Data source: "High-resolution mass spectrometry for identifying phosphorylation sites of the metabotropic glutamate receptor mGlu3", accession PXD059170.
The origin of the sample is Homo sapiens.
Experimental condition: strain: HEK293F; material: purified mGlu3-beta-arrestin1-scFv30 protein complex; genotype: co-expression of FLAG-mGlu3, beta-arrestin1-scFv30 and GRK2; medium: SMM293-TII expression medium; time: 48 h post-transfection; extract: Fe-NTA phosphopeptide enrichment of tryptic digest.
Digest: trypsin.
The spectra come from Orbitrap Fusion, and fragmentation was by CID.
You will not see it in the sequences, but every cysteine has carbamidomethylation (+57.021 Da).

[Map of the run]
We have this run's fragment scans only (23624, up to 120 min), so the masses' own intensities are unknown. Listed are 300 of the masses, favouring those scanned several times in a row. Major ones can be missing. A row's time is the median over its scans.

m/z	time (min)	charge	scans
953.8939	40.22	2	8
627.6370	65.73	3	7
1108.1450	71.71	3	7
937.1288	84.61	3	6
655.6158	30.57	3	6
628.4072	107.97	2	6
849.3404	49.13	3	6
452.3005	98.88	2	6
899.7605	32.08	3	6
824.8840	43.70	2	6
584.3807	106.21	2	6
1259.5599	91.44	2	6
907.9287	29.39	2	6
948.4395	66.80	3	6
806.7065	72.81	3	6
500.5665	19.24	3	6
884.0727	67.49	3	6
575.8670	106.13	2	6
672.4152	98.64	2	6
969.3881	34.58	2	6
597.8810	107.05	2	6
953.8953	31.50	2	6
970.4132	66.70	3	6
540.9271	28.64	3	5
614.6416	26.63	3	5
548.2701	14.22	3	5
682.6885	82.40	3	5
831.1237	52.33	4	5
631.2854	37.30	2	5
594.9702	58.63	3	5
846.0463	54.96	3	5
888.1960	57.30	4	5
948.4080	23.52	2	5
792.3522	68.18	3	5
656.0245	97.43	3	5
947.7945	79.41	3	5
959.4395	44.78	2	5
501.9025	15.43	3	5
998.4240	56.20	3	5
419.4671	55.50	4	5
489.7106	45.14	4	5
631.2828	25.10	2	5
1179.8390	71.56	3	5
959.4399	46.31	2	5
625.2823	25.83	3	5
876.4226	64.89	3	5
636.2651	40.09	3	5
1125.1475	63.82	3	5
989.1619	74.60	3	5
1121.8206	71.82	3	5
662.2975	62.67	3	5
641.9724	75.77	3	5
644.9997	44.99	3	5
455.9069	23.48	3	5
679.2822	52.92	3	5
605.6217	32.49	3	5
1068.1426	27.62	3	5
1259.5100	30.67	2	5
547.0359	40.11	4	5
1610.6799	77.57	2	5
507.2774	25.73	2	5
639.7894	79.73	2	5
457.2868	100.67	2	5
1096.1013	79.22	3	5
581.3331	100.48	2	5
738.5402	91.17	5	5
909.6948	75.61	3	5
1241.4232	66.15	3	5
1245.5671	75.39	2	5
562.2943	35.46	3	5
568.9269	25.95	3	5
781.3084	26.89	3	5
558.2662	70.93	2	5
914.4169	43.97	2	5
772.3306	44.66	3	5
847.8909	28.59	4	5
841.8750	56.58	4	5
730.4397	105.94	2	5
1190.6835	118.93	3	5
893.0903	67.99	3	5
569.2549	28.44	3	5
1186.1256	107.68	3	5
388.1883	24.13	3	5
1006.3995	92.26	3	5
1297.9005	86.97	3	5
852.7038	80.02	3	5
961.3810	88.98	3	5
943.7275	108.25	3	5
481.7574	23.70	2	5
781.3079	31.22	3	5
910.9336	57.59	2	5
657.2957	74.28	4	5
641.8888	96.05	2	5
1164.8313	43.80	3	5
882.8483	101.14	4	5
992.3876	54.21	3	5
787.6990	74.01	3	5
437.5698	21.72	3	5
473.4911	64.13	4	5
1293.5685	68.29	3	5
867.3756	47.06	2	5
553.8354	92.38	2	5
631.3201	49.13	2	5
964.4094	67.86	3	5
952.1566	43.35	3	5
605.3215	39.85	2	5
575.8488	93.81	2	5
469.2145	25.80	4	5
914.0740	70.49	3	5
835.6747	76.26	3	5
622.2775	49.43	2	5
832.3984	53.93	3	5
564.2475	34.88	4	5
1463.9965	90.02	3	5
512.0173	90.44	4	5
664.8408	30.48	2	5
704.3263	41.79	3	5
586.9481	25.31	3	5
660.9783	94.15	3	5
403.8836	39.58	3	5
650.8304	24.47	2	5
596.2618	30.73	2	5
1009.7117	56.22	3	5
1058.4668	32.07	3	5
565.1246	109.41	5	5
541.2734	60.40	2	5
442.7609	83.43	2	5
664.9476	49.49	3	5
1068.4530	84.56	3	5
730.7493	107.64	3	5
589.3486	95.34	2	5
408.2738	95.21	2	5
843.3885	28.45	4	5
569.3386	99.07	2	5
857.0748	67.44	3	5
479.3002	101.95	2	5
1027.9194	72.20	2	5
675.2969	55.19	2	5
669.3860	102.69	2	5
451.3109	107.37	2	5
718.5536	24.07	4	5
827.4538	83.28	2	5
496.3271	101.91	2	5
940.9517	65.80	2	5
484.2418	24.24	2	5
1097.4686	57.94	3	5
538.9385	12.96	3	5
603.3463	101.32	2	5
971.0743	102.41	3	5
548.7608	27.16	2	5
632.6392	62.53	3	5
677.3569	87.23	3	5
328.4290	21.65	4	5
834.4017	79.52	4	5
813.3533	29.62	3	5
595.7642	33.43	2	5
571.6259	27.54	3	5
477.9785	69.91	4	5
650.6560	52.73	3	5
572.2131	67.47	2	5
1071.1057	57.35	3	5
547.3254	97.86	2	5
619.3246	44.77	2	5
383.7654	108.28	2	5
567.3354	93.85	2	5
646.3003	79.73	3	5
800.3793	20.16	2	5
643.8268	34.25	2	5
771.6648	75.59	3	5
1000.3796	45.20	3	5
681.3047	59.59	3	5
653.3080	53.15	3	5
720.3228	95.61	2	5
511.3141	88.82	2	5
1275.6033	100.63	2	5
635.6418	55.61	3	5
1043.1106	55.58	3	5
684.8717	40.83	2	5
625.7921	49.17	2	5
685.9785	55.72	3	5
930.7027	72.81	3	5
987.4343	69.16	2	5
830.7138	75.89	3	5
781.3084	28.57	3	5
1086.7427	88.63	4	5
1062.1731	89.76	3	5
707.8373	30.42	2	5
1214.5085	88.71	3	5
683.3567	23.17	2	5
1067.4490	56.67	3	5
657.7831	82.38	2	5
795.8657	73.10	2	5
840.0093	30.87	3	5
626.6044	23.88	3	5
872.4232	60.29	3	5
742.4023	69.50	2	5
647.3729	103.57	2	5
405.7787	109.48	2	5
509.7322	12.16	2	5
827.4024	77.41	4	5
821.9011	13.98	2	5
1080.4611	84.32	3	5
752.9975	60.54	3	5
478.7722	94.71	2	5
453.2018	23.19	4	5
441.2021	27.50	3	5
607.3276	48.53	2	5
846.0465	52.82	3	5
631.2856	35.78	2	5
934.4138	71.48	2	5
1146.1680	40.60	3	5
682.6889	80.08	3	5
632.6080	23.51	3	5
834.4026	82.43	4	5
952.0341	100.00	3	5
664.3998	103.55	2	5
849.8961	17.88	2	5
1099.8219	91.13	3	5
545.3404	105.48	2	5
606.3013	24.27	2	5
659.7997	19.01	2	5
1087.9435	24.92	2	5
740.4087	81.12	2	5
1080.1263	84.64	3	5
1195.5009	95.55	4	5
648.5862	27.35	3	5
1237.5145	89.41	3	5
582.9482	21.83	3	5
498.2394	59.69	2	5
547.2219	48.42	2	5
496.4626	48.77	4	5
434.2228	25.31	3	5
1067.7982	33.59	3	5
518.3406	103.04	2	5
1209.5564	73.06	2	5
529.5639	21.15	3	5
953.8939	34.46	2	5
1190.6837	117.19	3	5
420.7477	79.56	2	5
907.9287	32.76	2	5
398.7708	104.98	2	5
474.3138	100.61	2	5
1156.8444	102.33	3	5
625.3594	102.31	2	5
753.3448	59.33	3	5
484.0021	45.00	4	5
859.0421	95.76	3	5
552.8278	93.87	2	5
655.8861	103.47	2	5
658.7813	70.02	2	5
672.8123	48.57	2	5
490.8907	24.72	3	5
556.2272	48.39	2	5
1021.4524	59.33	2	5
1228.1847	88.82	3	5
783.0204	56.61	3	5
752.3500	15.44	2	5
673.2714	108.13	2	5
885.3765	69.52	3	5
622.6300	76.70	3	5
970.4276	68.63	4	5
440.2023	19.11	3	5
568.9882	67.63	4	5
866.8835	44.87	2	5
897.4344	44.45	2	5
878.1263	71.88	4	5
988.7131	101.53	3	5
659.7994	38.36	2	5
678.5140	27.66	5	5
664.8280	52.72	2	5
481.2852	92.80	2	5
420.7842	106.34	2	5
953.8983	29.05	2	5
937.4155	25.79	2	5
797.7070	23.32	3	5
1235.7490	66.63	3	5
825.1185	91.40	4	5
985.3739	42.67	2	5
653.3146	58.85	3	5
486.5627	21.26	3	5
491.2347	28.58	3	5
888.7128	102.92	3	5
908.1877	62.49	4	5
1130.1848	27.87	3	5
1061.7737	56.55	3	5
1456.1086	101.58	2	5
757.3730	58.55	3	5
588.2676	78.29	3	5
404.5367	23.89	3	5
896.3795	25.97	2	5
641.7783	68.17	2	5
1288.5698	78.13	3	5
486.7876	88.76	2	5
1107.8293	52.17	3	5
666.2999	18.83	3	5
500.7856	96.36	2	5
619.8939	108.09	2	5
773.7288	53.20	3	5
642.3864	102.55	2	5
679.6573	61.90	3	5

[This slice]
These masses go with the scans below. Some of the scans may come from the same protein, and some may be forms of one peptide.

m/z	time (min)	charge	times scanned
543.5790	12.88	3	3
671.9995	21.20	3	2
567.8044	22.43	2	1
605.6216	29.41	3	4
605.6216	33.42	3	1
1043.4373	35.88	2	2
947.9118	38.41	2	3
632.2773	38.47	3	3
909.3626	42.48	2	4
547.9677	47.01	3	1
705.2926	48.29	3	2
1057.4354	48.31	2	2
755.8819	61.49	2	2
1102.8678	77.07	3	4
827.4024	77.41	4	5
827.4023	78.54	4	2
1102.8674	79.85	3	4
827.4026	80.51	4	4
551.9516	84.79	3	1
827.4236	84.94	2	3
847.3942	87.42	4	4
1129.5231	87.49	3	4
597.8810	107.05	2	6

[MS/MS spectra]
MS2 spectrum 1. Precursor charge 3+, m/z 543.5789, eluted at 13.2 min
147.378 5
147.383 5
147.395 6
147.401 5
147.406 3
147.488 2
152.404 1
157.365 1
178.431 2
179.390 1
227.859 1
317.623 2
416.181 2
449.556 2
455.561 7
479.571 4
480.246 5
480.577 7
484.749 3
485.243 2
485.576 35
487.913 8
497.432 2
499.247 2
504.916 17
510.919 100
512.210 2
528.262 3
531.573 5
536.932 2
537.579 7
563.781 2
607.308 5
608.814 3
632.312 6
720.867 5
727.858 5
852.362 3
Annotation: y(12)(3+) at 455.561 | y(8)(2+) at 484.749 | y(13)(3+) at 487.913 | p-H3PO4(3+) at 510.919 | b(9)(2+) at 512.210 | y(9)(2+) at 528.262 | p-H2O(3+) at 537.579 | y(10)(2+) at 563.781 | y(11)(2+) at 632.312
Peptide call: S[+79.9663]PTHASPQHTQTEK
Match probability: 0.85
Competing matches: SPT[+79.9663]HASPQHTQTEK (0.05)
Source protein: Bridge-like lipid transfer protein family member 3B (BLTP3B, A0JNW5)

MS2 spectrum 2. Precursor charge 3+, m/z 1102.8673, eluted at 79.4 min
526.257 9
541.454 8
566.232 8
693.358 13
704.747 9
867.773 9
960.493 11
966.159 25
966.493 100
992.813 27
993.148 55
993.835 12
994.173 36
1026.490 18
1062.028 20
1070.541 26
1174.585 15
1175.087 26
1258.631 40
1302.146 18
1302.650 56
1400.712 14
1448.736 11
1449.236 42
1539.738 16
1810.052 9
Annotation: b(7)-H3PO4 at 693.358 | y(27)(3+) at 966.159 | y(19)(2+) at 1062.028 | y(21)(2+) at 1174.585 | y(21)(2+)+i at 1175.087 | y(23)(2+) at 1258.631 | y(24)(2+) at 1302.146 | y(27)(2+) at 1448.736
Peptide call: TQT[+79.9663]PPVSPAPQPTEERLPSSPVYEDAASFK
Match probability: 0.45
Competing matches: T[+79.9663]QTPPVSPAPQPTEERLPSSPVYEDAASFK (0.10)
Source protein: Src substrate cortactin (CTTN, Q14247), if the peptide is right

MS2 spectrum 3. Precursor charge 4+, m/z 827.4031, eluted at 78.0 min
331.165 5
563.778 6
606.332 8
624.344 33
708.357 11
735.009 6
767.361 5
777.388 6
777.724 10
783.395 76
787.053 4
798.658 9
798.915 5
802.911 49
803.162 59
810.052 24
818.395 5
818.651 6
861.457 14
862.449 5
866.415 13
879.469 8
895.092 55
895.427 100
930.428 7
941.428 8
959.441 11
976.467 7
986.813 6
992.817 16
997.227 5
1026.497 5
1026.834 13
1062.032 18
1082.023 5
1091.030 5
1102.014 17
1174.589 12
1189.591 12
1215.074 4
Annotation: b(3) at 331.165 | y(10)(2+) at 563.778 | b(6)-H2O at 606.332 | b(6) at 624.344 | y(19)(3+) at 708.357 | y(7) at 767.361 | y(21)(3+) at 783.395 | p-H3PO4(4+) at 802.911 | p-H3PO4(4+)+i at 803.162 | b(9)-H3PO4 at 861.457 | y(24)(3+) at 895.092 | y(24)(3+)+i at 895.427 | y(8) at 930.428 | b(9)-H2O at 941.428 | b(9) at 959.441 | y(27)(3+) at 992.817 | y(28)(3+) at 1026.497 | y(28)(3+)+i at 1026.834 | y(19)(2+) at 1062.032 | b(20)-H2O(2+) at 1082.023 | b(20)(2+) at 1091.030 | y(21)(2+) at 1174.589
Peptide call: TQTPPVS[+79.9663]PAPQPTEERLPSSPVYEDAASFK
Match probability: 0.75
Competing matches: TQTPPVSPAPQPTEERLPSS[+79.9663]PVYEDAASFK (0.05)
Source protein: Src substrate cortactin (CTTN, Q14247)

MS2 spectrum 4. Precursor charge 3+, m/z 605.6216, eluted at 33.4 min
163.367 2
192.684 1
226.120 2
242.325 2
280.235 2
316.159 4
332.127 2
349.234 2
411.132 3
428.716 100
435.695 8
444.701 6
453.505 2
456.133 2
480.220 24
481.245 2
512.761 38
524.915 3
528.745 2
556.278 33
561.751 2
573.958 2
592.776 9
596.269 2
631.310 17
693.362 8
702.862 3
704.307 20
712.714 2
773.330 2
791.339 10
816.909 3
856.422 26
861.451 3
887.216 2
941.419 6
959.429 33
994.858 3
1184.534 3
Annotation: PQ internal at 226.120 | y(5)(2+) at 316.159 | b(3) at 411.132 | y(7)(2+) at 428.716 | y(9)(2+) at 512.761 | y(10)(2+) at 556.278 | y(5) at 631.310 | b(7)-H3PO4 at 693.362 | y(13)(2+) at 702.862 | b(6) at 704.307 | b(7)-H2O at 773.330 | b(7) at 791.339 | y(7) at 856.422 | b(9)-H3PO4 at 861.451 | b(9)-H2O at 941.419 | b(9) at 959.429 | b(11) at 1184.534
Peptide call: T[+79.9663]QTPPVSPAPQPTEER
Match probability: 0.65
Competing matches: TQT[+79.9663]PPVSPAPQPTEER (0.20)
Source protein: Src substrate cortactin (CTTN, Q14247)

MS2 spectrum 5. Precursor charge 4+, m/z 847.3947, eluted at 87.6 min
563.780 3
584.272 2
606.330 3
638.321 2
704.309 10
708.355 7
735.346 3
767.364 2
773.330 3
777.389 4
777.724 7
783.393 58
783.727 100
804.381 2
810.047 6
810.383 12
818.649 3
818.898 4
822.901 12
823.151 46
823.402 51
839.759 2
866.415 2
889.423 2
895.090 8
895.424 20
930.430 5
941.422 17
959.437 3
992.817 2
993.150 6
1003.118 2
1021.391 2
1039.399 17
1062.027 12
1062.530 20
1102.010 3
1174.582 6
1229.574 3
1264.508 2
Annotation: y(10)(2+) at 563.780 | b(6)-H3PO4 at 606.330 | y(6) at 638.321 | b(6) at 704.309 | y(19)(3+) at 708.355 | y(7) at 767.364 | b(7)-H3PO4 at 773.330 | y(21)(3+) at 783.393 | y(21)(3+)+i at 783.727 | p-H3PO4(4+) at 822.901 | y(24)(3+) at 895.090 | y(24)(3+)+i at 895.424 | y(8) at 930.430 | b(9)-H3PO4 at 941.422 | y(27)(3+) at 992.817 | y(27)(3+)+i at 993.150 | b(9)-H2O at 1021.391 | b(9) at 1039.399 | y(19)(2+) at 1062.027 | y(19)(2+)+i at 1062.530 | y(21)(2+) at 1174.582 | b(11) at 1264.508
Peptide call: TQT[+79.9663]PPVS[+79.9663]PAPQPTEERLPSSPVYEDAASFK
Match probability: 0.70
Competing matches: T[+79.9663]QTPPVS[+79.9663]PAPQPTEERLPSSPVYEDAASFK (0.20)
Source protein: Src substrate cortactin (CTTN, Q14247)

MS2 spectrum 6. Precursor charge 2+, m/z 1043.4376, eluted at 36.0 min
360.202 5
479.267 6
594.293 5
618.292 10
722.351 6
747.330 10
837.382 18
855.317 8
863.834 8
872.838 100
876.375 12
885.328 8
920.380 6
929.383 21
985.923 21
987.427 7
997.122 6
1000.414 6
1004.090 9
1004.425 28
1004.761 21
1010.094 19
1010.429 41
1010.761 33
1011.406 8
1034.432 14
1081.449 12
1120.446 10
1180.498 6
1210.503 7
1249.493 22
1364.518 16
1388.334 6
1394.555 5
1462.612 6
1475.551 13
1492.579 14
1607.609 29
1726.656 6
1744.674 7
Annotation: y(3) at 360.202 | b(4) at 479.267 | b(5) at 594.293 | y(5) at 618.292 | b(6) at 722.351 | y(6) at 747.330 | b(7) at 837.382 | b(14)-NH3(2+) at 855.317 | b(14)(2+) at 863.834 | y(14)(2+) at 872.838 | y(7) at 876.375 | y(15)-H2O(2+) at 920.380 | y(15)(2+) at 929.383 | y(16)(2+) at 985.923 | p-H2O(2+) at 1034.432 | b(9) at 1081.449 | y(9) at 1120.446 | b(10) at 1210.503 | y(10) at 1249.493 | y(11) at 1364.518 | y(12)-NH3 at 1475.551 | y(12) at 1492.579 | y(13) at 1607.609 | b(14) at 1726.656 | y(14) at 1744.674
Peptide call: DLIHDQDEDEEEEEGQR
Match probability: 0.99
Source protein: NSFL1 cofactor p47 (NSFL1C, Q9UNZ2)

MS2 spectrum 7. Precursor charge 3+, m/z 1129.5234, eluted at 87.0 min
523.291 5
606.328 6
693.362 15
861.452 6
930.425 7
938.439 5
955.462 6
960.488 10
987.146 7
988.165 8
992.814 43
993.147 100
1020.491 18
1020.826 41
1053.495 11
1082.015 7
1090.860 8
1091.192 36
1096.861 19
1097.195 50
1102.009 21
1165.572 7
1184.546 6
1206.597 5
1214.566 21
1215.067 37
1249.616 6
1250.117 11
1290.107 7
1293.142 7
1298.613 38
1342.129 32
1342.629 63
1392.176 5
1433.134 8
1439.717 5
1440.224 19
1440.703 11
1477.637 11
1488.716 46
Annotation: y(5) at 523.291 | b(6)-H3PO4 at 606.328 | b(7)-H3PO4 at 693.362 | b(9)-H3PO4 at 861.452 | y(8) at 930.425 | y(16)(2+) at 938.439 | b(17)(2+) at 955.462 | y(27)(3+) at 992.814 | y(27)(3+)+i at 993.147 | b(20)-H3PO4(2+) at 1082.015 | p-H3PO4(3+) at 1096.861 | p-H3PO4(3+)+i at 1097.195 | y(19)(2+) at 1102.009 | y(21)-H3PO4(2+) at 1165.572 | b(11) at 1184.546 | y(21)(2+) at 1214.566 | y(21)(2+)+i at 1215.067 | y(23)-H3PO4(2+) at 1249.616 | y(23)-H3PO4(2+)+i at 1250.117 | y(23)-NH3(2+) at 1290.107 | y(24)-H3PO4(2+) at 1293.142 | y(23)(2+) at 1298.613 | y(24)(2+) at 1342.129 | y(24)(2+)+i at 1342.629 | y(27)-H3PO4(2+) at 1439.717 | y(13) at 1477.637 | y(27)(2+) at 1488.716
Peptide call: TQT[+79.9663]PPVSPAPQPTEERLPSS[+79.9663]PVYEDAASFK
Match probability: 0.35
Competing matches: T[+79.9663]QTPPVSPAPQPTEERLPSS[+79.9663]PVYEDAASFK (0.25); TQT[+79.9663]PPVSPAPQPTEERLPS[+79.9663]SPVYEDAASFK (0.15); T[+79.9663]QTPPVSPAPQPTEERLPS[+79.9663]SPVYEDAASFK (0.05)
Source protein: Src substrate cortactin (CTTN, Q14247)

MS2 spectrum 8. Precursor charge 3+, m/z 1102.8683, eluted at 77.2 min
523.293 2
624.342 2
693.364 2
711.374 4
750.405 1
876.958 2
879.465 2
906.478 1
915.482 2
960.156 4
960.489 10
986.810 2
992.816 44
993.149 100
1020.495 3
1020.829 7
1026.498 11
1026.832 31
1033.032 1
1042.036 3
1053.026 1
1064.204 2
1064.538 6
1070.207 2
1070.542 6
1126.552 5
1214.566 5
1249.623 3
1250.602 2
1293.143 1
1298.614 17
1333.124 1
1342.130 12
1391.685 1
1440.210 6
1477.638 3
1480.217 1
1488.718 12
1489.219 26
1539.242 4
Annotation: y(5) at 523.293 | b(6) at 624.342 | b(7)-H2O at 693.364 | b(7) at 711.374 | b(9) at 879.465 | b(17)-H2O(2+) at 906.478 | b(17)(2+) at 915.482 | y(27)(3+) at 992.816 | y(27)(3+)+i at 993.149 | y(28)(3+) at 1026.498 | y(28)(3+)+i at 1026.832 | b(20)-H3PO4(2+) at 1042.036 | y(19)-H3PO4(2+) at 1053.026 | p-H3PO4(3+) at 1070.207 | p-H3PO4(3+)+i at 1070.542 | y(10) at 1126.552 | y(21)(2+) at 1214.566 | y(23)-H3PO4(2+) at 1249.623 | y(24)-H3PO4(2+) at 1293.143 | y(23)(2+) at 1298.614 | y(24)-H2O(2+) at 1333.124 | y(24)(2+) at 1342.130 | y(13) at 1477.638 | y(27)-NH3(2+) at 1480.217 | y(27)(2+) at 1488.718 | y(27)(2+)+i at 1489.219 | y(28)(2+) at 1539.242
Peptide call: TQTPPVSPAPQPTEERLPSS[+79.9663]PVYEDAASFK
Match probability: 0.75
Competing matches: TQTPPVSPAPQPTEERLPS[+79.9663]SPVYEDAASFK (0.15)
Source protein: Src substrate cortactin (CTTN, Q14247)

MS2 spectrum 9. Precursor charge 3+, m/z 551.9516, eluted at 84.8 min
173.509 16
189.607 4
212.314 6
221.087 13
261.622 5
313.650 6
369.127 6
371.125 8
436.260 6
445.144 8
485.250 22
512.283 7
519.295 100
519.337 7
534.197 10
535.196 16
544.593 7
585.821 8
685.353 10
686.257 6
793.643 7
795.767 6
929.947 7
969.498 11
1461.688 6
Annotation: y(9)-H3PO4(2+) at 436.260 | y(9)(2+) at 485.250 | p-H3PO4(3+) at 519.295 | b(6) at 685.353 | y(9) at 969.498
Peptide call: LEQQSVPAAVFGS[+79.9663]LK
Match probability: 0.60
Source protein: Pre-mRNA-splicing factor SYF1 (XAB2, Q9HCS7), if the peptide is right

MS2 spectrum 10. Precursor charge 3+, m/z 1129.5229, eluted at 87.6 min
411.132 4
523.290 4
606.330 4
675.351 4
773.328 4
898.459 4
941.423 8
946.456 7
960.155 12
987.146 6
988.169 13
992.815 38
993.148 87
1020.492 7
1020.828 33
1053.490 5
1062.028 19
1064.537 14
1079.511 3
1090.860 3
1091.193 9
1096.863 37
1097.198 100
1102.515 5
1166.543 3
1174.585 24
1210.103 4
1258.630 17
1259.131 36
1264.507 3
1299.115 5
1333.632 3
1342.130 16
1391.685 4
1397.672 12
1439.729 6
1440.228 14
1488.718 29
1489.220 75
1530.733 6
Annotation: b(3) at 411.132 | y(5) at 523.290 | b(6)-H3PO4 at 606.330 | b(7)-H3PO4 at 773.328 | y(16)(2+) at 898.459 | b(9)-H3PO4 at 941.423 | b(17)-H3PO4(2+) at 946.456 | y(27)(3+) at 992.815 | y(27)(3+)+i at 993.148 | y(19)(2+) at 1062.028 | p-H3PO4(3+) at 1096.863 | p-H3PO4(3+)+i at 1097.198 | b(11)-H3PO4 at 1166.543 | y(21)(2+) at 1174.585 | y(22)(2+) at 1210.103 | y(23)(2+) at 1258.630 | y(23)(2+)+i at 1259.131 | b(11) at 1264.507 | y(24)(2+) at 1342.130 | y(13) at 1397.672 | y(27)-H3PO4(2+) at 1439.729 | y(27)-H3PO4(2+)+i at 1440.228 | y(27)(2+) at 1488.718 | y(27)(2+)+i at 1489.220
Peptide call: TQT[+79.9663]PPVS[+79.9663]PAPQPTEERLPSSPVYEDAASFK
Match probability: 0.55
Competing matches: T[+79.9663]QTPPVS[+79.9663]PAPQPTEERLPSSPVYEDAASFK (0.30)
Source protein: Src substrate cortactin (CTTN, Q14247)

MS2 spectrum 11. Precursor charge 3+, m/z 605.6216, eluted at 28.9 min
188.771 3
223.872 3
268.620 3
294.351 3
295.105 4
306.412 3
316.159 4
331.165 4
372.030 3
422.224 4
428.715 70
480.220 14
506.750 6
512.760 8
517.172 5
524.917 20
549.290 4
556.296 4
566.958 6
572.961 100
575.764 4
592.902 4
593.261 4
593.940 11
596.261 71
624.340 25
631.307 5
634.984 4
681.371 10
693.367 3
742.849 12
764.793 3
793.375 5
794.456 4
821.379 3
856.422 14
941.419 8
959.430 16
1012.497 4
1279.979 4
Annotation: y(5)(2+) at 316.159 | b(3) at 331.165 | y(7)(2+) at 428.715 | y(9)(2+) at 512.760 | p-H3PO4(3+) at 572.961 | y(10)(2+) at 596.261 | b(6) at 624.340 | y(5) at 631.307 | b(7)-H3PO4 at 693.367 | y(13)(2+) at 742.849 | y(14)(2+) at 793.375 | y(7) at 856.422 | b(9)-H2O at 941.419 | b(9) at 959.430
Peptide call: TQTPPVS[+79.9663]PAPQPTEER
Match probability: 0.90
Source protein: Src substrate cortactin (CTTN, Q14247)

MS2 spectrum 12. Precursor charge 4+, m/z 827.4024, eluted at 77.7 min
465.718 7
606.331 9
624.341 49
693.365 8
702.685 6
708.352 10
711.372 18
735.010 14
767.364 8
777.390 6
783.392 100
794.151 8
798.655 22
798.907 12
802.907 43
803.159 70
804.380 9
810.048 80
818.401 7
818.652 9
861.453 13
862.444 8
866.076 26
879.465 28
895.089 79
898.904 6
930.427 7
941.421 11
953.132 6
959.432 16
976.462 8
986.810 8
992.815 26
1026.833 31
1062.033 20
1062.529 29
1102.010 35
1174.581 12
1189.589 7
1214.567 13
Annotation: y(8)(2+) at 465.718 | b(6)-H2O at 606.331 | b(6) at 624.341 | b(7)-H2O at 693.365 | b(7) at 711.372 | y(19)(3+) at 735.010 | y(7) at 767.364 | p-H3PO4(4+) at 802.907 | p-H3PO4(4+)+i at 803.159 | y(21)(3+) at 810.048 | b(9)-H2O at 861.453 | b(9)-NH3 at 862.444 | y(23)(3+) at 866.076 | b(9) at 879.465 | y(24)(3+) at 895.089 | y(8) at 930.427 | y(27)(3+) at 992.815 | y(19)(2+) at 1102.010 | y(21)(2+) at 1214.567
Peptide call: TQTPPVSPAPQPTEERLPSS[+79.9663]PVYEDAASFK
Match probability: 0.35
Competing matches: TQTPPVSPAPQPTEERLPS[+79.9663]SPVYEDAASFK (0.15)
Source protein: Src substrate cortactin (CTTN, Q14247), if the peptide is right

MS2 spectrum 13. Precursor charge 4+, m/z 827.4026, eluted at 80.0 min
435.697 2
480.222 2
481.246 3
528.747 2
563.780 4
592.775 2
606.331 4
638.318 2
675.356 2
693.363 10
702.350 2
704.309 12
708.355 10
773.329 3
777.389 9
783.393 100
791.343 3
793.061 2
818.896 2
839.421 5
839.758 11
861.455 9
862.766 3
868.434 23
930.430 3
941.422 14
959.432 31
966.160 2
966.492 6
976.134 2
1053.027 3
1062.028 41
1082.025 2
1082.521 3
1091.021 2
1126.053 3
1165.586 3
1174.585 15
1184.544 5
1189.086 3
Compared with scan 11, the neutral mass is about 1491.74 Da heavier. Shared peaks include scan 11's b(9). Moved by the same mass, divided by the ion's charge: that scan's y(5)(2+) to 1062.028 (y(19)(2+) here), y(7)(2+) to 1174.585 (y(21)(2+) here).
Annotation: y(10)(2+) at 563.780 | b(6)-H3PO4 at 606.331 | y(6) at 638.318 | b(7)-H3PO4 at 693.363 | b(6) at 704.309 | y(19)(3+) at 708.355 | b(7)-H2O at 773.329 | y(21)(3+) at 783.393 | b(7) at 791.343 | y(23)(3+) at 839.421 | y(23)(3+)+i at 839.758 | b(9)-H3PO4 at 861.455 | y(24)(3+) at 868.434 | y(8) at 930.430 | b(9)-H2O at 941.422 | b(9) at 959.432 | y(27)(3+) at 966.160 | y(27)(3+)+i at 966.492 | y(19)-H2O(2+) at 1053.027 | y(19)(2+) at 1062.028 | b(20)-H2O(2+) at 1082.025 | b(20)-NH3(2+) at 1082.521 | b(20)(2+) at 1091.021 | y(20)(2+) at 1126.053 | y(21)-H2O(2+) at 1165.586 | y(21)(2+) at 1174.585 | b(11) at 1184.544 | b(22)(2+) at 1189.086
Peptide call: TQT[+79.9663]PPVSPAPQPTEERLPSSPVYEDAASFK
Match probability: 0.70
Competing matches: T[+79.9663]QTPPVSPAPQPTEERLPSSPVYEDAASFK (0.15)
Source protein: Src substrate cortactin (CTTN, Q14247)

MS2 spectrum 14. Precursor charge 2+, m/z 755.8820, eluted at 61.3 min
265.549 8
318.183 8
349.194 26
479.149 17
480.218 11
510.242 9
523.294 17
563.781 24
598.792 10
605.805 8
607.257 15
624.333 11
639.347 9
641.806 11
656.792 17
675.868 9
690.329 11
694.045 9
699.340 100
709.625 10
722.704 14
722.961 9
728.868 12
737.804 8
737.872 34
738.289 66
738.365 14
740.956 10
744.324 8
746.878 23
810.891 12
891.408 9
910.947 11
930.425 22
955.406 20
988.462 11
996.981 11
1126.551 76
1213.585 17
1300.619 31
Annotation: y(5) at 523.294 | y(10)(2+) at 563.781 | y(12)-H2O(2+) at 641.806 | y(13)-H2O(2+) at 690.329 | y(13)(2+) at 699.340 | p-H2O(2+) at 746.878 | y(8) at 930.425 | b(9) at 988.462 | y(10) at 1126.551 | y(11) at 1213.585 | y(12) at 1300.619
Peptide call: LPSSPVYEDAASFK
Match probability: 0.90
Source protein: Src substrate cortactin (CTTN, Q14247)

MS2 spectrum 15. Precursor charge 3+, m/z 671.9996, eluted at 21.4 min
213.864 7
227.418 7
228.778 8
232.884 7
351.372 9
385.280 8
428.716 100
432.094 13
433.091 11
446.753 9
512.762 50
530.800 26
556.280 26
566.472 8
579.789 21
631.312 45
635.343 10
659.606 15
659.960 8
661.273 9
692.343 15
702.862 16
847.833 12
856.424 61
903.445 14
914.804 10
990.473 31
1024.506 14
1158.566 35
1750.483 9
Compared with scan 11, this peptide measures about 199.13 Da heavier. The peaks in common include scan 11's y(5), y(7), y(7)(2+) and y(9)(2+). Moved by the same mass: that scan's b(9) to 1158.566 (b(11) here).
Annotation: y(7)(2+) at 428.716 | b(9)-H3PO4(2+) at 446.753 | y(9)(2+) at 512.762 | b(11)-H3PO4(2+) at 530.800 | y(10)(2+) at 556.280 | b(11)(2+) at 579.789 | y(5) at 631.312 | b(13)(2+) at 692.343 | y(13)(2+) at 702.862 | y(7) at 856.424 | b(8) at 903.445 | b(9) at 990.473 | y(9) at 1024.506 | b(11) at 1158.566
Peptide call: AKTQT[+79.9663]PPVSPAPQPTEER
Match probability: 0.70
Competing matches: AKT[+79.9663]QTPPVSPAPQPTEER (0.15)
Source protein: Src substrate cortactin (CTTN, Q14247)

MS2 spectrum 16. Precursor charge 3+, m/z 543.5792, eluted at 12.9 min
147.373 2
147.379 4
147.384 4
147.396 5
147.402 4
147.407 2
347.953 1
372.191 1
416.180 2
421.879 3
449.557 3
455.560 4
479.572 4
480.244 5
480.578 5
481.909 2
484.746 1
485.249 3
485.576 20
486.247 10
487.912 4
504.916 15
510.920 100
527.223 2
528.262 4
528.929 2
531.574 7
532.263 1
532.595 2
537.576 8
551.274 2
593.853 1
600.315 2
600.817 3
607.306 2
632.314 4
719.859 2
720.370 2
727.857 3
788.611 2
The same precursor as scan 1 and at about the same time. The peaks in common include that scan's y(8)(2+), y(9)(2+) and y(11)(2+).
Annotation: y(6)(2+) at 372.191 | y(8)(2+) at 484.746 | p-H3PO4(3+) at 510.920 | y(9)(2+) at 528.262 | p-H2O(3+) at 537.576 | y(11)(2+) at 632.314
Peptide call: S[+79.9663]PTHASPQHTQTEK
Match probability: 0.80
Competing matches: SPT[+79.9663]HASPQHTQTEK (0.05)
Source protein: Bridge-like lipid transfer protein family member 3B (BLTP3B, A0JNW5)

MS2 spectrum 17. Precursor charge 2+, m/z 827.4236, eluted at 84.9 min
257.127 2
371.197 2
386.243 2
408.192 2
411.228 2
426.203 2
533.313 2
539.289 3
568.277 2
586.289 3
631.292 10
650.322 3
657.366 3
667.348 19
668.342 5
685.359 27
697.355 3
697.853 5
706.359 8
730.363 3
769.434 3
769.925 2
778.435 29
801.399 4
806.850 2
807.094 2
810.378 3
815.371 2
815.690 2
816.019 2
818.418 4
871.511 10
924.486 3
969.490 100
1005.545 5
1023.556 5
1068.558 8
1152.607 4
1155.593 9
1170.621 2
Annotation: QQ internal at 257.127 | b(3) at 371.197 | y(4)-H3PO4 at 386.243 | y(5)-H3PO4 at 533.313 | b(5)-H2O at 568.277 | b(5) at 586.289 | y(5) at 631.292 | y(13)-H3PO4(2+) at 657.366 | b(6)-H2O at 667.348 | b(6) at 685.359 | y(13)-H2O(2+) at 697.355 | y(13)-NH3(2+) at 697.853 | y(13)(2+) at 706.359 | y(6) at 730.363 | p-H3PO4(2+) at 778.435 | y(7) at 801.399 | p-H2O(2+) at 818.418 | y(9)-H3PO4 at 871.511 | b(9) at 924.486 | y(9) at 969.490 | b(10)-H2O at 1005.545 | b(10) at 1023.556 | y(10) at 1068.558 | b(11)-H2O at 1152.607 | y(11) at 1155.593 | b(11) at 1170.621
Peptide call: LEQQSVPAAVFGS[+79.9663]LK
Match probability: 0.99
Source protein: Pre-mRNA-splicing factor SYF1 (XAB2, Q9HCS7)

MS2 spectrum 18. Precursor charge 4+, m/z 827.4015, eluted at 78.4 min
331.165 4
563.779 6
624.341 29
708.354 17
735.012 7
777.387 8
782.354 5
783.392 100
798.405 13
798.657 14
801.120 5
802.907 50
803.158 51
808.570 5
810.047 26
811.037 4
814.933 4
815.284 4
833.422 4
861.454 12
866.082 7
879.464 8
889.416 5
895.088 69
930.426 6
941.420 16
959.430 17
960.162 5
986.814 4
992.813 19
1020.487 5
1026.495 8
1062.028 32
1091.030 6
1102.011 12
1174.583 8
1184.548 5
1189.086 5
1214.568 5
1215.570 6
Against scan 11, this peptide measures about 1491.73 Da heavier. Shared peaks include scan 11's b(3), b(6) and b(9). Moved by the same mass, divided by the ion's charge: scan 11's y(5)(2+) to 1062.028 (y(19)(2+) here), y(7)(2+) to 1174.583 (y(21)(2+) here).
Annotation: b(3) at 331.165 | y(10)(2+) at 563.779 | b(6) at 624.341 | y(19)(3+) at 708.354 | y(21)(3+) at 783.392 | p-H3PO4(4+) at 802.907 | p-H3PO4(4+)+i at 803.158 | b(9)-H3PO4 at 861.454 | y(24)(3+) at 895.088 | y(8) at 930.426 | b(9)-H2O at 941.420 | b(9) at 959.430 | y(27)(3+) at 992.813 | y(28)(3+) at 1026.495 | y(19)(2+) at 1062.028 | b(20)(2+) at 1091.030 | y(21)(2+) at 1174.583 | b(11) at 1184.548 | b(22)(2+) at 1189.086
Peptide call: TQTPPVS[+79.9663]PAPQPTEERLPSSPVYEDAASFK
Match probability: 0.55
Source protein: Src substrate cortactin (CTTN, Q14247), if the peptide is right

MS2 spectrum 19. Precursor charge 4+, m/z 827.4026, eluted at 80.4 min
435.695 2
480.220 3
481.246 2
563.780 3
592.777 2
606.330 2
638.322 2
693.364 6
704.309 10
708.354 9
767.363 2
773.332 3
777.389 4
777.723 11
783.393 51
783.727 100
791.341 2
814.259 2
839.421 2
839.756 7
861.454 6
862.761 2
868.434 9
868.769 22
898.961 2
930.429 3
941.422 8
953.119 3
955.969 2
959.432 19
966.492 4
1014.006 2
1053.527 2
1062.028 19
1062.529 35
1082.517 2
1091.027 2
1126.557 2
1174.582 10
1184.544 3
Compared with scan 11, this peptide measures about 1491.74 Da heavier. The peaks in common include that scan's b(9). Moved by the same mass, divided by the ion's charge: that scan's y(5)(2+) to 1062.028 (y(19)(2+) here), y(7)(2+) to 1174.582 (y(21)(2+) here).
Annotation: y(10)(2+) at 563.780 | b(6)-H3PO4 at 606.330 | y(6) at 638.322 | b(7)-H3PO4 at 693.364 | b(6) at 704.309 | y(19)(3+) at 708.354 | y(7) at 767.363 | b(7)-H2O at 773.332 | y(21)(3+) at 783.393 | y(21)(3+)+i at 783.727 | b(7) at 791.341 | y(23)(3+) at 839.421 | y(23)(3+)+i at 839.756 | b(9)-H3PO4 at 861.454 | y(24)(3+) at 868.434 | y(24)(3+)+i at 868.769 | y(8) at 930.429 | b(9)-H2O at 941.422 | b(9) at 959.432 | y(19)(2+) at 1062.028 | y(19)(2+)+i at 1062.529 | b(20)-NH3(2+) at 1082.517 | b(20)(2+) at 1091.027 | y(10) at 1126.557 | y(21)(2+) at 1174.582 | b(11) at 1184.544
Peptide call: TQT[+79.9663]PPVSPAPQPTEERLPSSPVYEDAASFK
Match probability: 0.70
Competing matches: T[+79.9663]QTPPVSPAPQPTEERLPSSPVYEDAASFK (0.20)
Source protein: Src substrate cortactin (CTTN, Q14247)

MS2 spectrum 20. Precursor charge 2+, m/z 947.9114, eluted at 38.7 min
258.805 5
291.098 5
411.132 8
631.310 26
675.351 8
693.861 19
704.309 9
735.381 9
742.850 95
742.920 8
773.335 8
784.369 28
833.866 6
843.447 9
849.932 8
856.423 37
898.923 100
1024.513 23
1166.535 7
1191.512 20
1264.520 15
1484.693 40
Against scan 11, this peptide measures about 79.97 Da heavier. Shared peaks include scan 11's y(5), y(7) and y(13)(2+). Shifted by that mass: scan 11's b(3) to 411.132, b(6) to 704.309.
Annotation: b(3) at 411.132 | y(5) at 631.310 | y(13)-H3PO4(2+) at 693.861 | b(6) at 704.309 | y(13)(2+) at 742.850 | b(7)-H3PO4 at 773.335 | y(14)-H3PO4(2+) at 784.369 | y(7) at 856.423 | p-H3PO4(2+) at 898.923 | y(9) at 1024.513 | b(11)-H3PO4 at 1166.535 | y(10) at 1191.512 | b(11) at 1264.520 | y(13) at 1484.693
Peptide call: TQT[+79.9663]PPVS[+79.9663]PAPQPTEER
Match probability: 0.70
Competing matches: T[+79.9663]QTPPVS[+79.9663]PAPQPTEER (0.20)
Source protein: Src substrate cortactin (CTTN, Q14247)

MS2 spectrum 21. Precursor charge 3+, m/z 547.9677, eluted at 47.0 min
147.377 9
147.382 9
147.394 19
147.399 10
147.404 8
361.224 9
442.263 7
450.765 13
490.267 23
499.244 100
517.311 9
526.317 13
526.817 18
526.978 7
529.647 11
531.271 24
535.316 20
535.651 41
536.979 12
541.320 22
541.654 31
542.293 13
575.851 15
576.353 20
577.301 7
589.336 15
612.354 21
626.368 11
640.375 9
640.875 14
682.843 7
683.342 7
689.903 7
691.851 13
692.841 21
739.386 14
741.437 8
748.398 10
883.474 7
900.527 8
Annotation: p-NH3(3+) at 542.293 | b(9)(2+) at 577.301 | b(5) at 612.354 | y(5) at 626.368 | b(11)-H2O(2+) at 682.843 | b(11)-NH3(2+) at 683.342 | b(11)(2+) at 691.851 | b(12)-H2O(2+) at 739.386 | b(12)(2+) at 748.398 | y(7) at 883.474
Peptide call: LRENVFQEHQTLK
Match probability: 0.75
Source protein: Src substrate cortactin (CTTN, Q14247), if the peptide is right
Likely interfering peptide: KVPQVSTPTLVEVSR, charge 3, m/z 547.32; its peaks: y(3) at 361.224 | y(4) at 490.267 | y(5) at 589.336 | y(8) at 900.527

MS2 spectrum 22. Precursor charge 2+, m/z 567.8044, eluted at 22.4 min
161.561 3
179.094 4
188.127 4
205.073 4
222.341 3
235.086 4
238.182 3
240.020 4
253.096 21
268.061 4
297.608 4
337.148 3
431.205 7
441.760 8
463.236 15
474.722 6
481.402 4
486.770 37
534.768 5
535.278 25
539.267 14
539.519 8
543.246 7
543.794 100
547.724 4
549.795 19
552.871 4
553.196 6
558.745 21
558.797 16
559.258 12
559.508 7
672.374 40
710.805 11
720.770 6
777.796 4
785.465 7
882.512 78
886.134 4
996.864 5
Annotation: b(2)-H2O at 235.086 | b(2) at 253.096 | y(8)(2+) at 441.760 | b(4) at 463.236 | p-H2O(2+) at 558.797 | y(6) at 672.374 | y(7) at 785.465 | y(8) at 882.512
Peptide call: [+27.9949]-SHPLPETAVR
Match probability: 0.30
Source protein: Pre-mRNA-splicing factor SYF1 (XAB2, Q9HCS7), if the peptide is right

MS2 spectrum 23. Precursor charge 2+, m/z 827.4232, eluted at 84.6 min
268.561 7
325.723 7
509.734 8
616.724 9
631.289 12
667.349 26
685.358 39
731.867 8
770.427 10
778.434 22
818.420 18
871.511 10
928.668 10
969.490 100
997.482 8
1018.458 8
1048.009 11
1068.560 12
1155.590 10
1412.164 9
Same precursor as scan 17 and at about the same time. Recurring here: that scan's b(6), y(5), y(9), y(10) and y(11).
Annotation: y(5) at 631.289 | b(6)-H2O at 667.349 | b(6) at 685.358 | p-H3PO4(2+) at 778.434 | p-H2O(2+) at 818.420 | y(9)-H3PO4 at 871.511 | y(9) at 969.490 | y(10) at 1068.560 | y(11) at 1155.590
Peptide call: LEQQSVPAAVFGS[+79.9663]LK
Match probability: 0.90
Source protein: Pre-mRNA-splicing factor SYF1 (XAB2, Q9HCS7)

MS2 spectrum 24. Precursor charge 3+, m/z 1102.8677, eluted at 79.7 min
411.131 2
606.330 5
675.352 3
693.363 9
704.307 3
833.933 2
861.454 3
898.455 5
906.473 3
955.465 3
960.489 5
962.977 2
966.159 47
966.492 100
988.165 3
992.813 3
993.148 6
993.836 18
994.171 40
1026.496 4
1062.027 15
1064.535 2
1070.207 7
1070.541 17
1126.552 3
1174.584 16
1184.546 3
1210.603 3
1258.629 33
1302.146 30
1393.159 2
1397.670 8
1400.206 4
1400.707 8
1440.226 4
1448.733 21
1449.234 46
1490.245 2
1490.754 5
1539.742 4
Relative to scan 11, the neutral mass is about 1491.74 Da heavier. Moved by the same mass, divided by the ion's charge: scan 11's y(5)(2+) to 1062.027 (y(19)(2+) here), y(7)(2+) to 1174.584 (y(21)(2+) here), y(9)(2+) to 1258.629 (y(23)(2+) here).
Annotation: b(3) at 411.131 | b(6)-H3PO4 at 606.330 | b(7)-H3PO4 at 693.363 | b(6) at 704.307 | y(15)(2+) at 833.933 | b(9)-H3PO4 at 861.454 | y(16)(2+) at 898.455 | b(17)-H3PO4(2+) at 906.473 | b(17)(2+) at 955.465 | y(17)(2+) at 962.977 | y(27)(3+) at 966.159 | y(27)(3+)+i at 966.492 | y(28)(3+) at 1026.496 | y(19)(2+) at 1062.027 | p-H3PO4(3+) at 1070.207 | p-H3PO4(3+)+i at 1070.541 | y(10) at 1126.552 | y(21)(2+) at 1174.584 | b(11) at 1184.546 | y(23)(2+) at 1258.629 | y(24)(2+) at 1302.146 | y(13) at 1397.670 | y(26)(2+) at 1400.206 | y(26)(2+)+i at 1400.707 | y(27)-NH3(2+) at 1440.226 | y(27)(2+) at 1448.733 | y(27)(2+)+i at 1449.234 | y(28)-H3PO4(2+) at 1490.245 | y(28)-H3PO4(2+)+i at 1490.754
Peptide call: TQT[+79.9663]PPVSPAPQPTEERLPSSPVYEDAASFK
Match probability: 0.70
Competing matches: T[+79.9663]QTPPVSPAPQPTEERLPSSPVYEDAASFK (0.15)
Source protein: Src substrate cortactin (CTTN, Q14247)

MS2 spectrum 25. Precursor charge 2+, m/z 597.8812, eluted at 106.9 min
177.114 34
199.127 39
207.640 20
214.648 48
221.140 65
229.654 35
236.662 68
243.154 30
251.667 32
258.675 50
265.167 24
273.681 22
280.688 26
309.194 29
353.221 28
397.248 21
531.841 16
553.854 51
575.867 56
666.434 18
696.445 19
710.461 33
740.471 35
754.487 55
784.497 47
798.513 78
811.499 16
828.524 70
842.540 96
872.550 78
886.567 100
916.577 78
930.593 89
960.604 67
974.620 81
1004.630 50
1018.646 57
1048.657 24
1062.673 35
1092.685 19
Annotation: -
Peptide call: no reliable match

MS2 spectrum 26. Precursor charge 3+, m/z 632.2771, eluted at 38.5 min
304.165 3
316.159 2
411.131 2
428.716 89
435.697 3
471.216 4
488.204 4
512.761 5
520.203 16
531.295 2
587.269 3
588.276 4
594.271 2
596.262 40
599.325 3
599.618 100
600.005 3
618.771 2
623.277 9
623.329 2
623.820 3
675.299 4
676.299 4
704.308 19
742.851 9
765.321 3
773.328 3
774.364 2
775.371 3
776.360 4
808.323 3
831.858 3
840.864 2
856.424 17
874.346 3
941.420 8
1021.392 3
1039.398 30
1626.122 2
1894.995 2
Against scan 11, this peptide measures about 79.97 Da heavier. Shared peaks include that scan's y(5)(2+), y(7), y(7)(2+), y(9)(2+), y(10)(2+) and y(13)(2+). Moved by the same mass: that scan's b(3) to 411.131, b(6) to 704.308, b(9) to 1039.398.
Annotation: y(2) at 304.165 | y(5)(2+) at 316.159 | b(3) at 411.131 | y(7)(2+) at 428.716 | y(9)(2+) at 512.761 | y(10)(2+) at 596.262 | p-H3PO4(3+) at 599.618 | b(6) at 704.308 | y(13)(2+) at 742.851 | b(7)-H3PO4 at 773.328 | y(7) at 856.424 | b(9)-H3PO4 at 941.420 | b(9)-H2O at 1021.392 | b(9) at 1039.398
Peptide call: T[+79.9663]QTPPVS[+79.9663]PAPQPTEER
Match probability: 0.55
Competing matches: TQT[+79.9663]PPVS[+79.9663]PAPQPTEER (0.35)
Source protein: Src substrate cortactin (CTTN, Q14247)

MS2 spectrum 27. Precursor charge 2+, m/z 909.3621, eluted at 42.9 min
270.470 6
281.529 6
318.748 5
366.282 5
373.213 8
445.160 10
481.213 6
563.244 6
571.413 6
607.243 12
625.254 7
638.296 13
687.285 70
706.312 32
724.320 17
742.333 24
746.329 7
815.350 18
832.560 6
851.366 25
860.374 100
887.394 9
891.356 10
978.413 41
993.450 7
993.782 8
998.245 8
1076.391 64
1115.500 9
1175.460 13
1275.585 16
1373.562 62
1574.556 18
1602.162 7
Annotation: y(3) at 373.213 | b(4) at 445.160 | b(6)-H2O at 625.254 | y(11)-H3PO4(2+) at 638.296 | y(11)(2+) at 687.285 | b(7)-H2O at 724.320 | b(7) at 742.333 | y(6) at 746.329 | y(7)-H3PO4 at 815.350 | p-H3PO4(2+) at 860.374 | b(8)-H2O at 887.394 | y(8)-H3PO4 at 978.413 | y(8) at 1076.391 | y(9) at 1175.460 | y(11)-H3PO4 at 1275.585 | y(11) at 1373.562 | b(13) at 1574.556
Peptide call: EGEEPTVYS[+79.9663]DEEEPK
Match probability: 0.99
Source protein: Membrane-associated progesterone receptor component 1 (PGRMC1, O00264)

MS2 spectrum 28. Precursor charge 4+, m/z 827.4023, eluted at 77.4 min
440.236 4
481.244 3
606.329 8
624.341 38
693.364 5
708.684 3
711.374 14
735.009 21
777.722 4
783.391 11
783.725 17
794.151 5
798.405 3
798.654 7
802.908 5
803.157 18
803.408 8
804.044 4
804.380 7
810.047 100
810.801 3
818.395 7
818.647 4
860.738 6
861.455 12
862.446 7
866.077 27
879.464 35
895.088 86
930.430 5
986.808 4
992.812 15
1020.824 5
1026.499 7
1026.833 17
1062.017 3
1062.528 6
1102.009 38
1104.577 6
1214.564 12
Annotation: b(6)-H2O at 606.329 | b(6) at 624.341 | b(7)-H2O at 693.364 | b(7) at 711.374 | y(19)(3+) at 735.009 | p-H3PO4(4+) at 802.908 | p-H3PO4(4+)+i at 803.157 | p-H3PO4(4+)+2i at 803.408 | y(21)(3+) at 810.047 | b(9)-H2O at 861.455 | y(23)(3+) at 866.077 | b(9) at 879.464 | y(24)(3+) at 895.088 | y(8) at 930.430 | y(27)(3+) at 992.812 | y(28)(3+) at 1026.499 | y(28)(3+)+i at 1026.833 | y(19)(2+) at 1102.009 | b(11) at 1104.577 | y(21)(2+) at 1214.564
Peptide call: TQTPPVSPAPQPTEERLPSS[+79.9663]PVYEDAASFK
Match probability: 0.40
Competing matches: TQTPPVSPAPQPTEERLPS[+79.9663]SPVYEDAASFK (0.10)
Source protein: Src substrate cortactin (CTTN, Q14247), if the peptide is right

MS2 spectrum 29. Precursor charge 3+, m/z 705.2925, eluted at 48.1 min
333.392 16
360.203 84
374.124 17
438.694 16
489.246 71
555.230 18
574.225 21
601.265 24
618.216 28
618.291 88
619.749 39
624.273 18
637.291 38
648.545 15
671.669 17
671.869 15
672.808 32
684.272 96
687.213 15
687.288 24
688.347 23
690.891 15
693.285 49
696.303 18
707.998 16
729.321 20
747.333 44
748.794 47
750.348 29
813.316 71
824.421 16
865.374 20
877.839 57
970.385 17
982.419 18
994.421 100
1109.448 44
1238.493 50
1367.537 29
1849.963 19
Annotation: -
Peptide call: no confident match

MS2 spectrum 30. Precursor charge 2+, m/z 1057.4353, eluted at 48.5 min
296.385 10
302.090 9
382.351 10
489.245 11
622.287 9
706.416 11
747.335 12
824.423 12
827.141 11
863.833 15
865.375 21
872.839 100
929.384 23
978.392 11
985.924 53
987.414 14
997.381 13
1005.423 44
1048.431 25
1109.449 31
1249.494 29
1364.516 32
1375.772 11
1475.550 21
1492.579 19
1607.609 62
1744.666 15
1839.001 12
Compared with scan 6, the neutral mass is about 28.00 Da heavier. The peaks in common include scan 6's y(10), y(11), y(12), y(13), y(14), y(14)(2+), y(15)(2+) and y(16)(2+). Moved by the same mass: scan 6's b(5) to 622.287, b(7) to 865.375, b(9) to 1109.449.
Annotation: y(4) at 489.245 | b(5) at 622.287 | y(6) at 747.335 | y(14)-H2O(2+) at 863.833 | b(7) at 865.375 | y(14)(2+) at 872.839 | y(15)(2+) at 929.384 | y(16)(2+) at 985.924 | y(8)-H2O at 987.414 | y(8) at 1005.423 | p-H2O(2+) at 1048.431 | b(9) at 1109.449 | y(10) at 1249.494 | y(11) at 1364.516 | y(12)-NH3 at 1475.550 | y(12) at 1492.579 | y(13) at 1607.609 | y(14) at 1744.666
Peptide call: [+27.9949]-DLIHDQDEDEEEEEGQR
Match probability: 0.85
Source protein: NSFL1 cofactor p47 (NSFL1C, Q9UNZ2)

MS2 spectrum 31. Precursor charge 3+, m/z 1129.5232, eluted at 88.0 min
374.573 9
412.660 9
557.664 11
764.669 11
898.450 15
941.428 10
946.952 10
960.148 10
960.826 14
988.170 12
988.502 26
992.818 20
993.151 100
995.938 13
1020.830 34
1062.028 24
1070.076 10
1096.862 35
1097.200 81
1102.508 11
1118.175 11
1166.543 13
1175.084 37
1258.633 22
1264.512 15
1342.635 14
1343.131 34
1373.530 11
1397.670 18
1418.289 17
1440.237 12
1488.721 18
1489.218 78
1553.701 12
Annotation: y(16)(2+) at 898.450 | b(9)-H3PO4 at 941.428 | y(27)(3+) at 992.818 | y(19)(2+) at 1062.028 | p-H3PO4(3+) at 1096.862 | p-H3PO4(3+)+i at 1097.200 | b(11)-H3PO4 at 1166.543 | y(23)(2+) at 1258.633 | b(11) at 1264.512 | y(13) at 1397.670 | y(27)(2+) at 1488.721
Peptide call: TQT[+79.9663]PPVS[+79.9663]PAPQPTEERLPSSPVYEDAASFK
Match probability: 0.35
Competing matches: T[+79.9663]QTPPVS[+79.9663]PAPQPTEERLPSSPVYEDAASFK (0.20)
Source protein: Src substrate cortactin (CTTN, Q14247), if the peptide is right

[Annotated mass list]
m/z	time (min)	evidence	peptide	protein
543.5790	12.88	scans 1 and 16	S[+79.9663]PTHASPQHTQTEK (site uncertain)	BLTP3B
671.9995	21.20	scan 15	AKTQT[+79.9663]PPVSPAPQPTEER (site uncertain)	CTTN
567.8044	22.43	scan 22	[+27.9949]-SHPLPETAVR (only a guess)	XAB2, if the peptide is right
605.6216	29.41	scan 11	TQTPPVS[+79.9663]PAPQPTEER	CTTN
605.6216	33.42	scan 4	T[+79.9663]QTPPVSPAPQPTEER (site uncertain)	CTTN
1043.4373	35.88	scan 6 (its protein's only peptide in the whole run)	DLIHDQDEDEEEEEGQR	NSFL1C (rests on one peptide)
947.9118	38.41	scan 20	TQT[+79.9663]PPVS[+79.9663]PAPQPTEER (site uncertain)	CTTN
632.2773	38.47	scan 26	T[+79.9663]QTPPVS[+79.9663]PAPQPTEER (site uncertain)	CTTN
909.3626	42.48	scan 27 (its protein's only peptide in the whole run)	EGEEPTVYS[+79.9663]DEEEPK	PGRMC1 (rests on one peptide)
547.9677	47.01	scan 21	LRENVFQEHQTLK (uncertain)	CTTN, if the peptide is right
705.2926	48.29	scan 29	unknown	-
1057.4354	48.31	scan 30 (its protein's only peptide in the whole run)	[+27.9949]-DLIHDQDEDEEEEEGQR	NSFL1C (rests on one peptide)
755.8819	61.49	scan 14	LPSSPVYEDAASFK	CTTN
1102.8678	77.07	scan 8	TQTPPVSPAPQPTEERLPSS[+79.9663]PVYEDAASFK (site uncertain)	CTTN
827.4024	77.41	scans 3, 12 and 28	TQTPPVS[+79.9663]PAPQPTEERLPSSPVYEDAASFK (site uncertain)	CTTN
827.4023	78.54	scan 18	TQTPPVS[+79.9663]PAPQPTEERLPSSPVYEDAASFK (uncertain)	CTTN, if the peptide is right
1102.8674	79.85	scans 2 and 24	TQT[+79.9663]PPVSPAPQPTEERLPSSPVYEDAASFK (site uncertain)	CTTN
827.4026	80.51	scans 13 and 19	TQT[+79.9663]PPVSPAPQPTEERLPSSPVYEDAASFK (site uncertain)	CTTN
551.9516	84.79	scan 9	LEQQSVPAAVFGS[+79.9663]LK (uncertain)	XAB2, if the peptide is right
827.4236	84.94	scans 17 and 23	LEQQSVPAAVFGS[+79.9663]LK	XAB2
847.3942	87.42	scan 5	TQT[+79.9663]PPVS[+79.9663]PAPQPTEERLPSSPVYEDAASFK (site uncertain)	CTTN
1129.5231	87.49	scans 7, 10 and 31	TQT[+79.9663]PPVS[+79.9663]PAPQPTEERLPSSPVYEDAASFK (site uncertain)	CTTN
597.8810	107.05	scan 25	probably a PEG-type polymer or detergent, one of a series with steps of C2H4O	-

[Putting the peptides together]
- Scans 3, 4, 5, 7, 8, 10, 11, 13, 14, 15, 19, 20, 24 and 26: 4 peptides of Src substrate cortactin (CTTN, Q14247). These scans cover residues 397-428 of its 550 residues. Scans 2, 12, 18, 21, 28 and 31 may belong here too.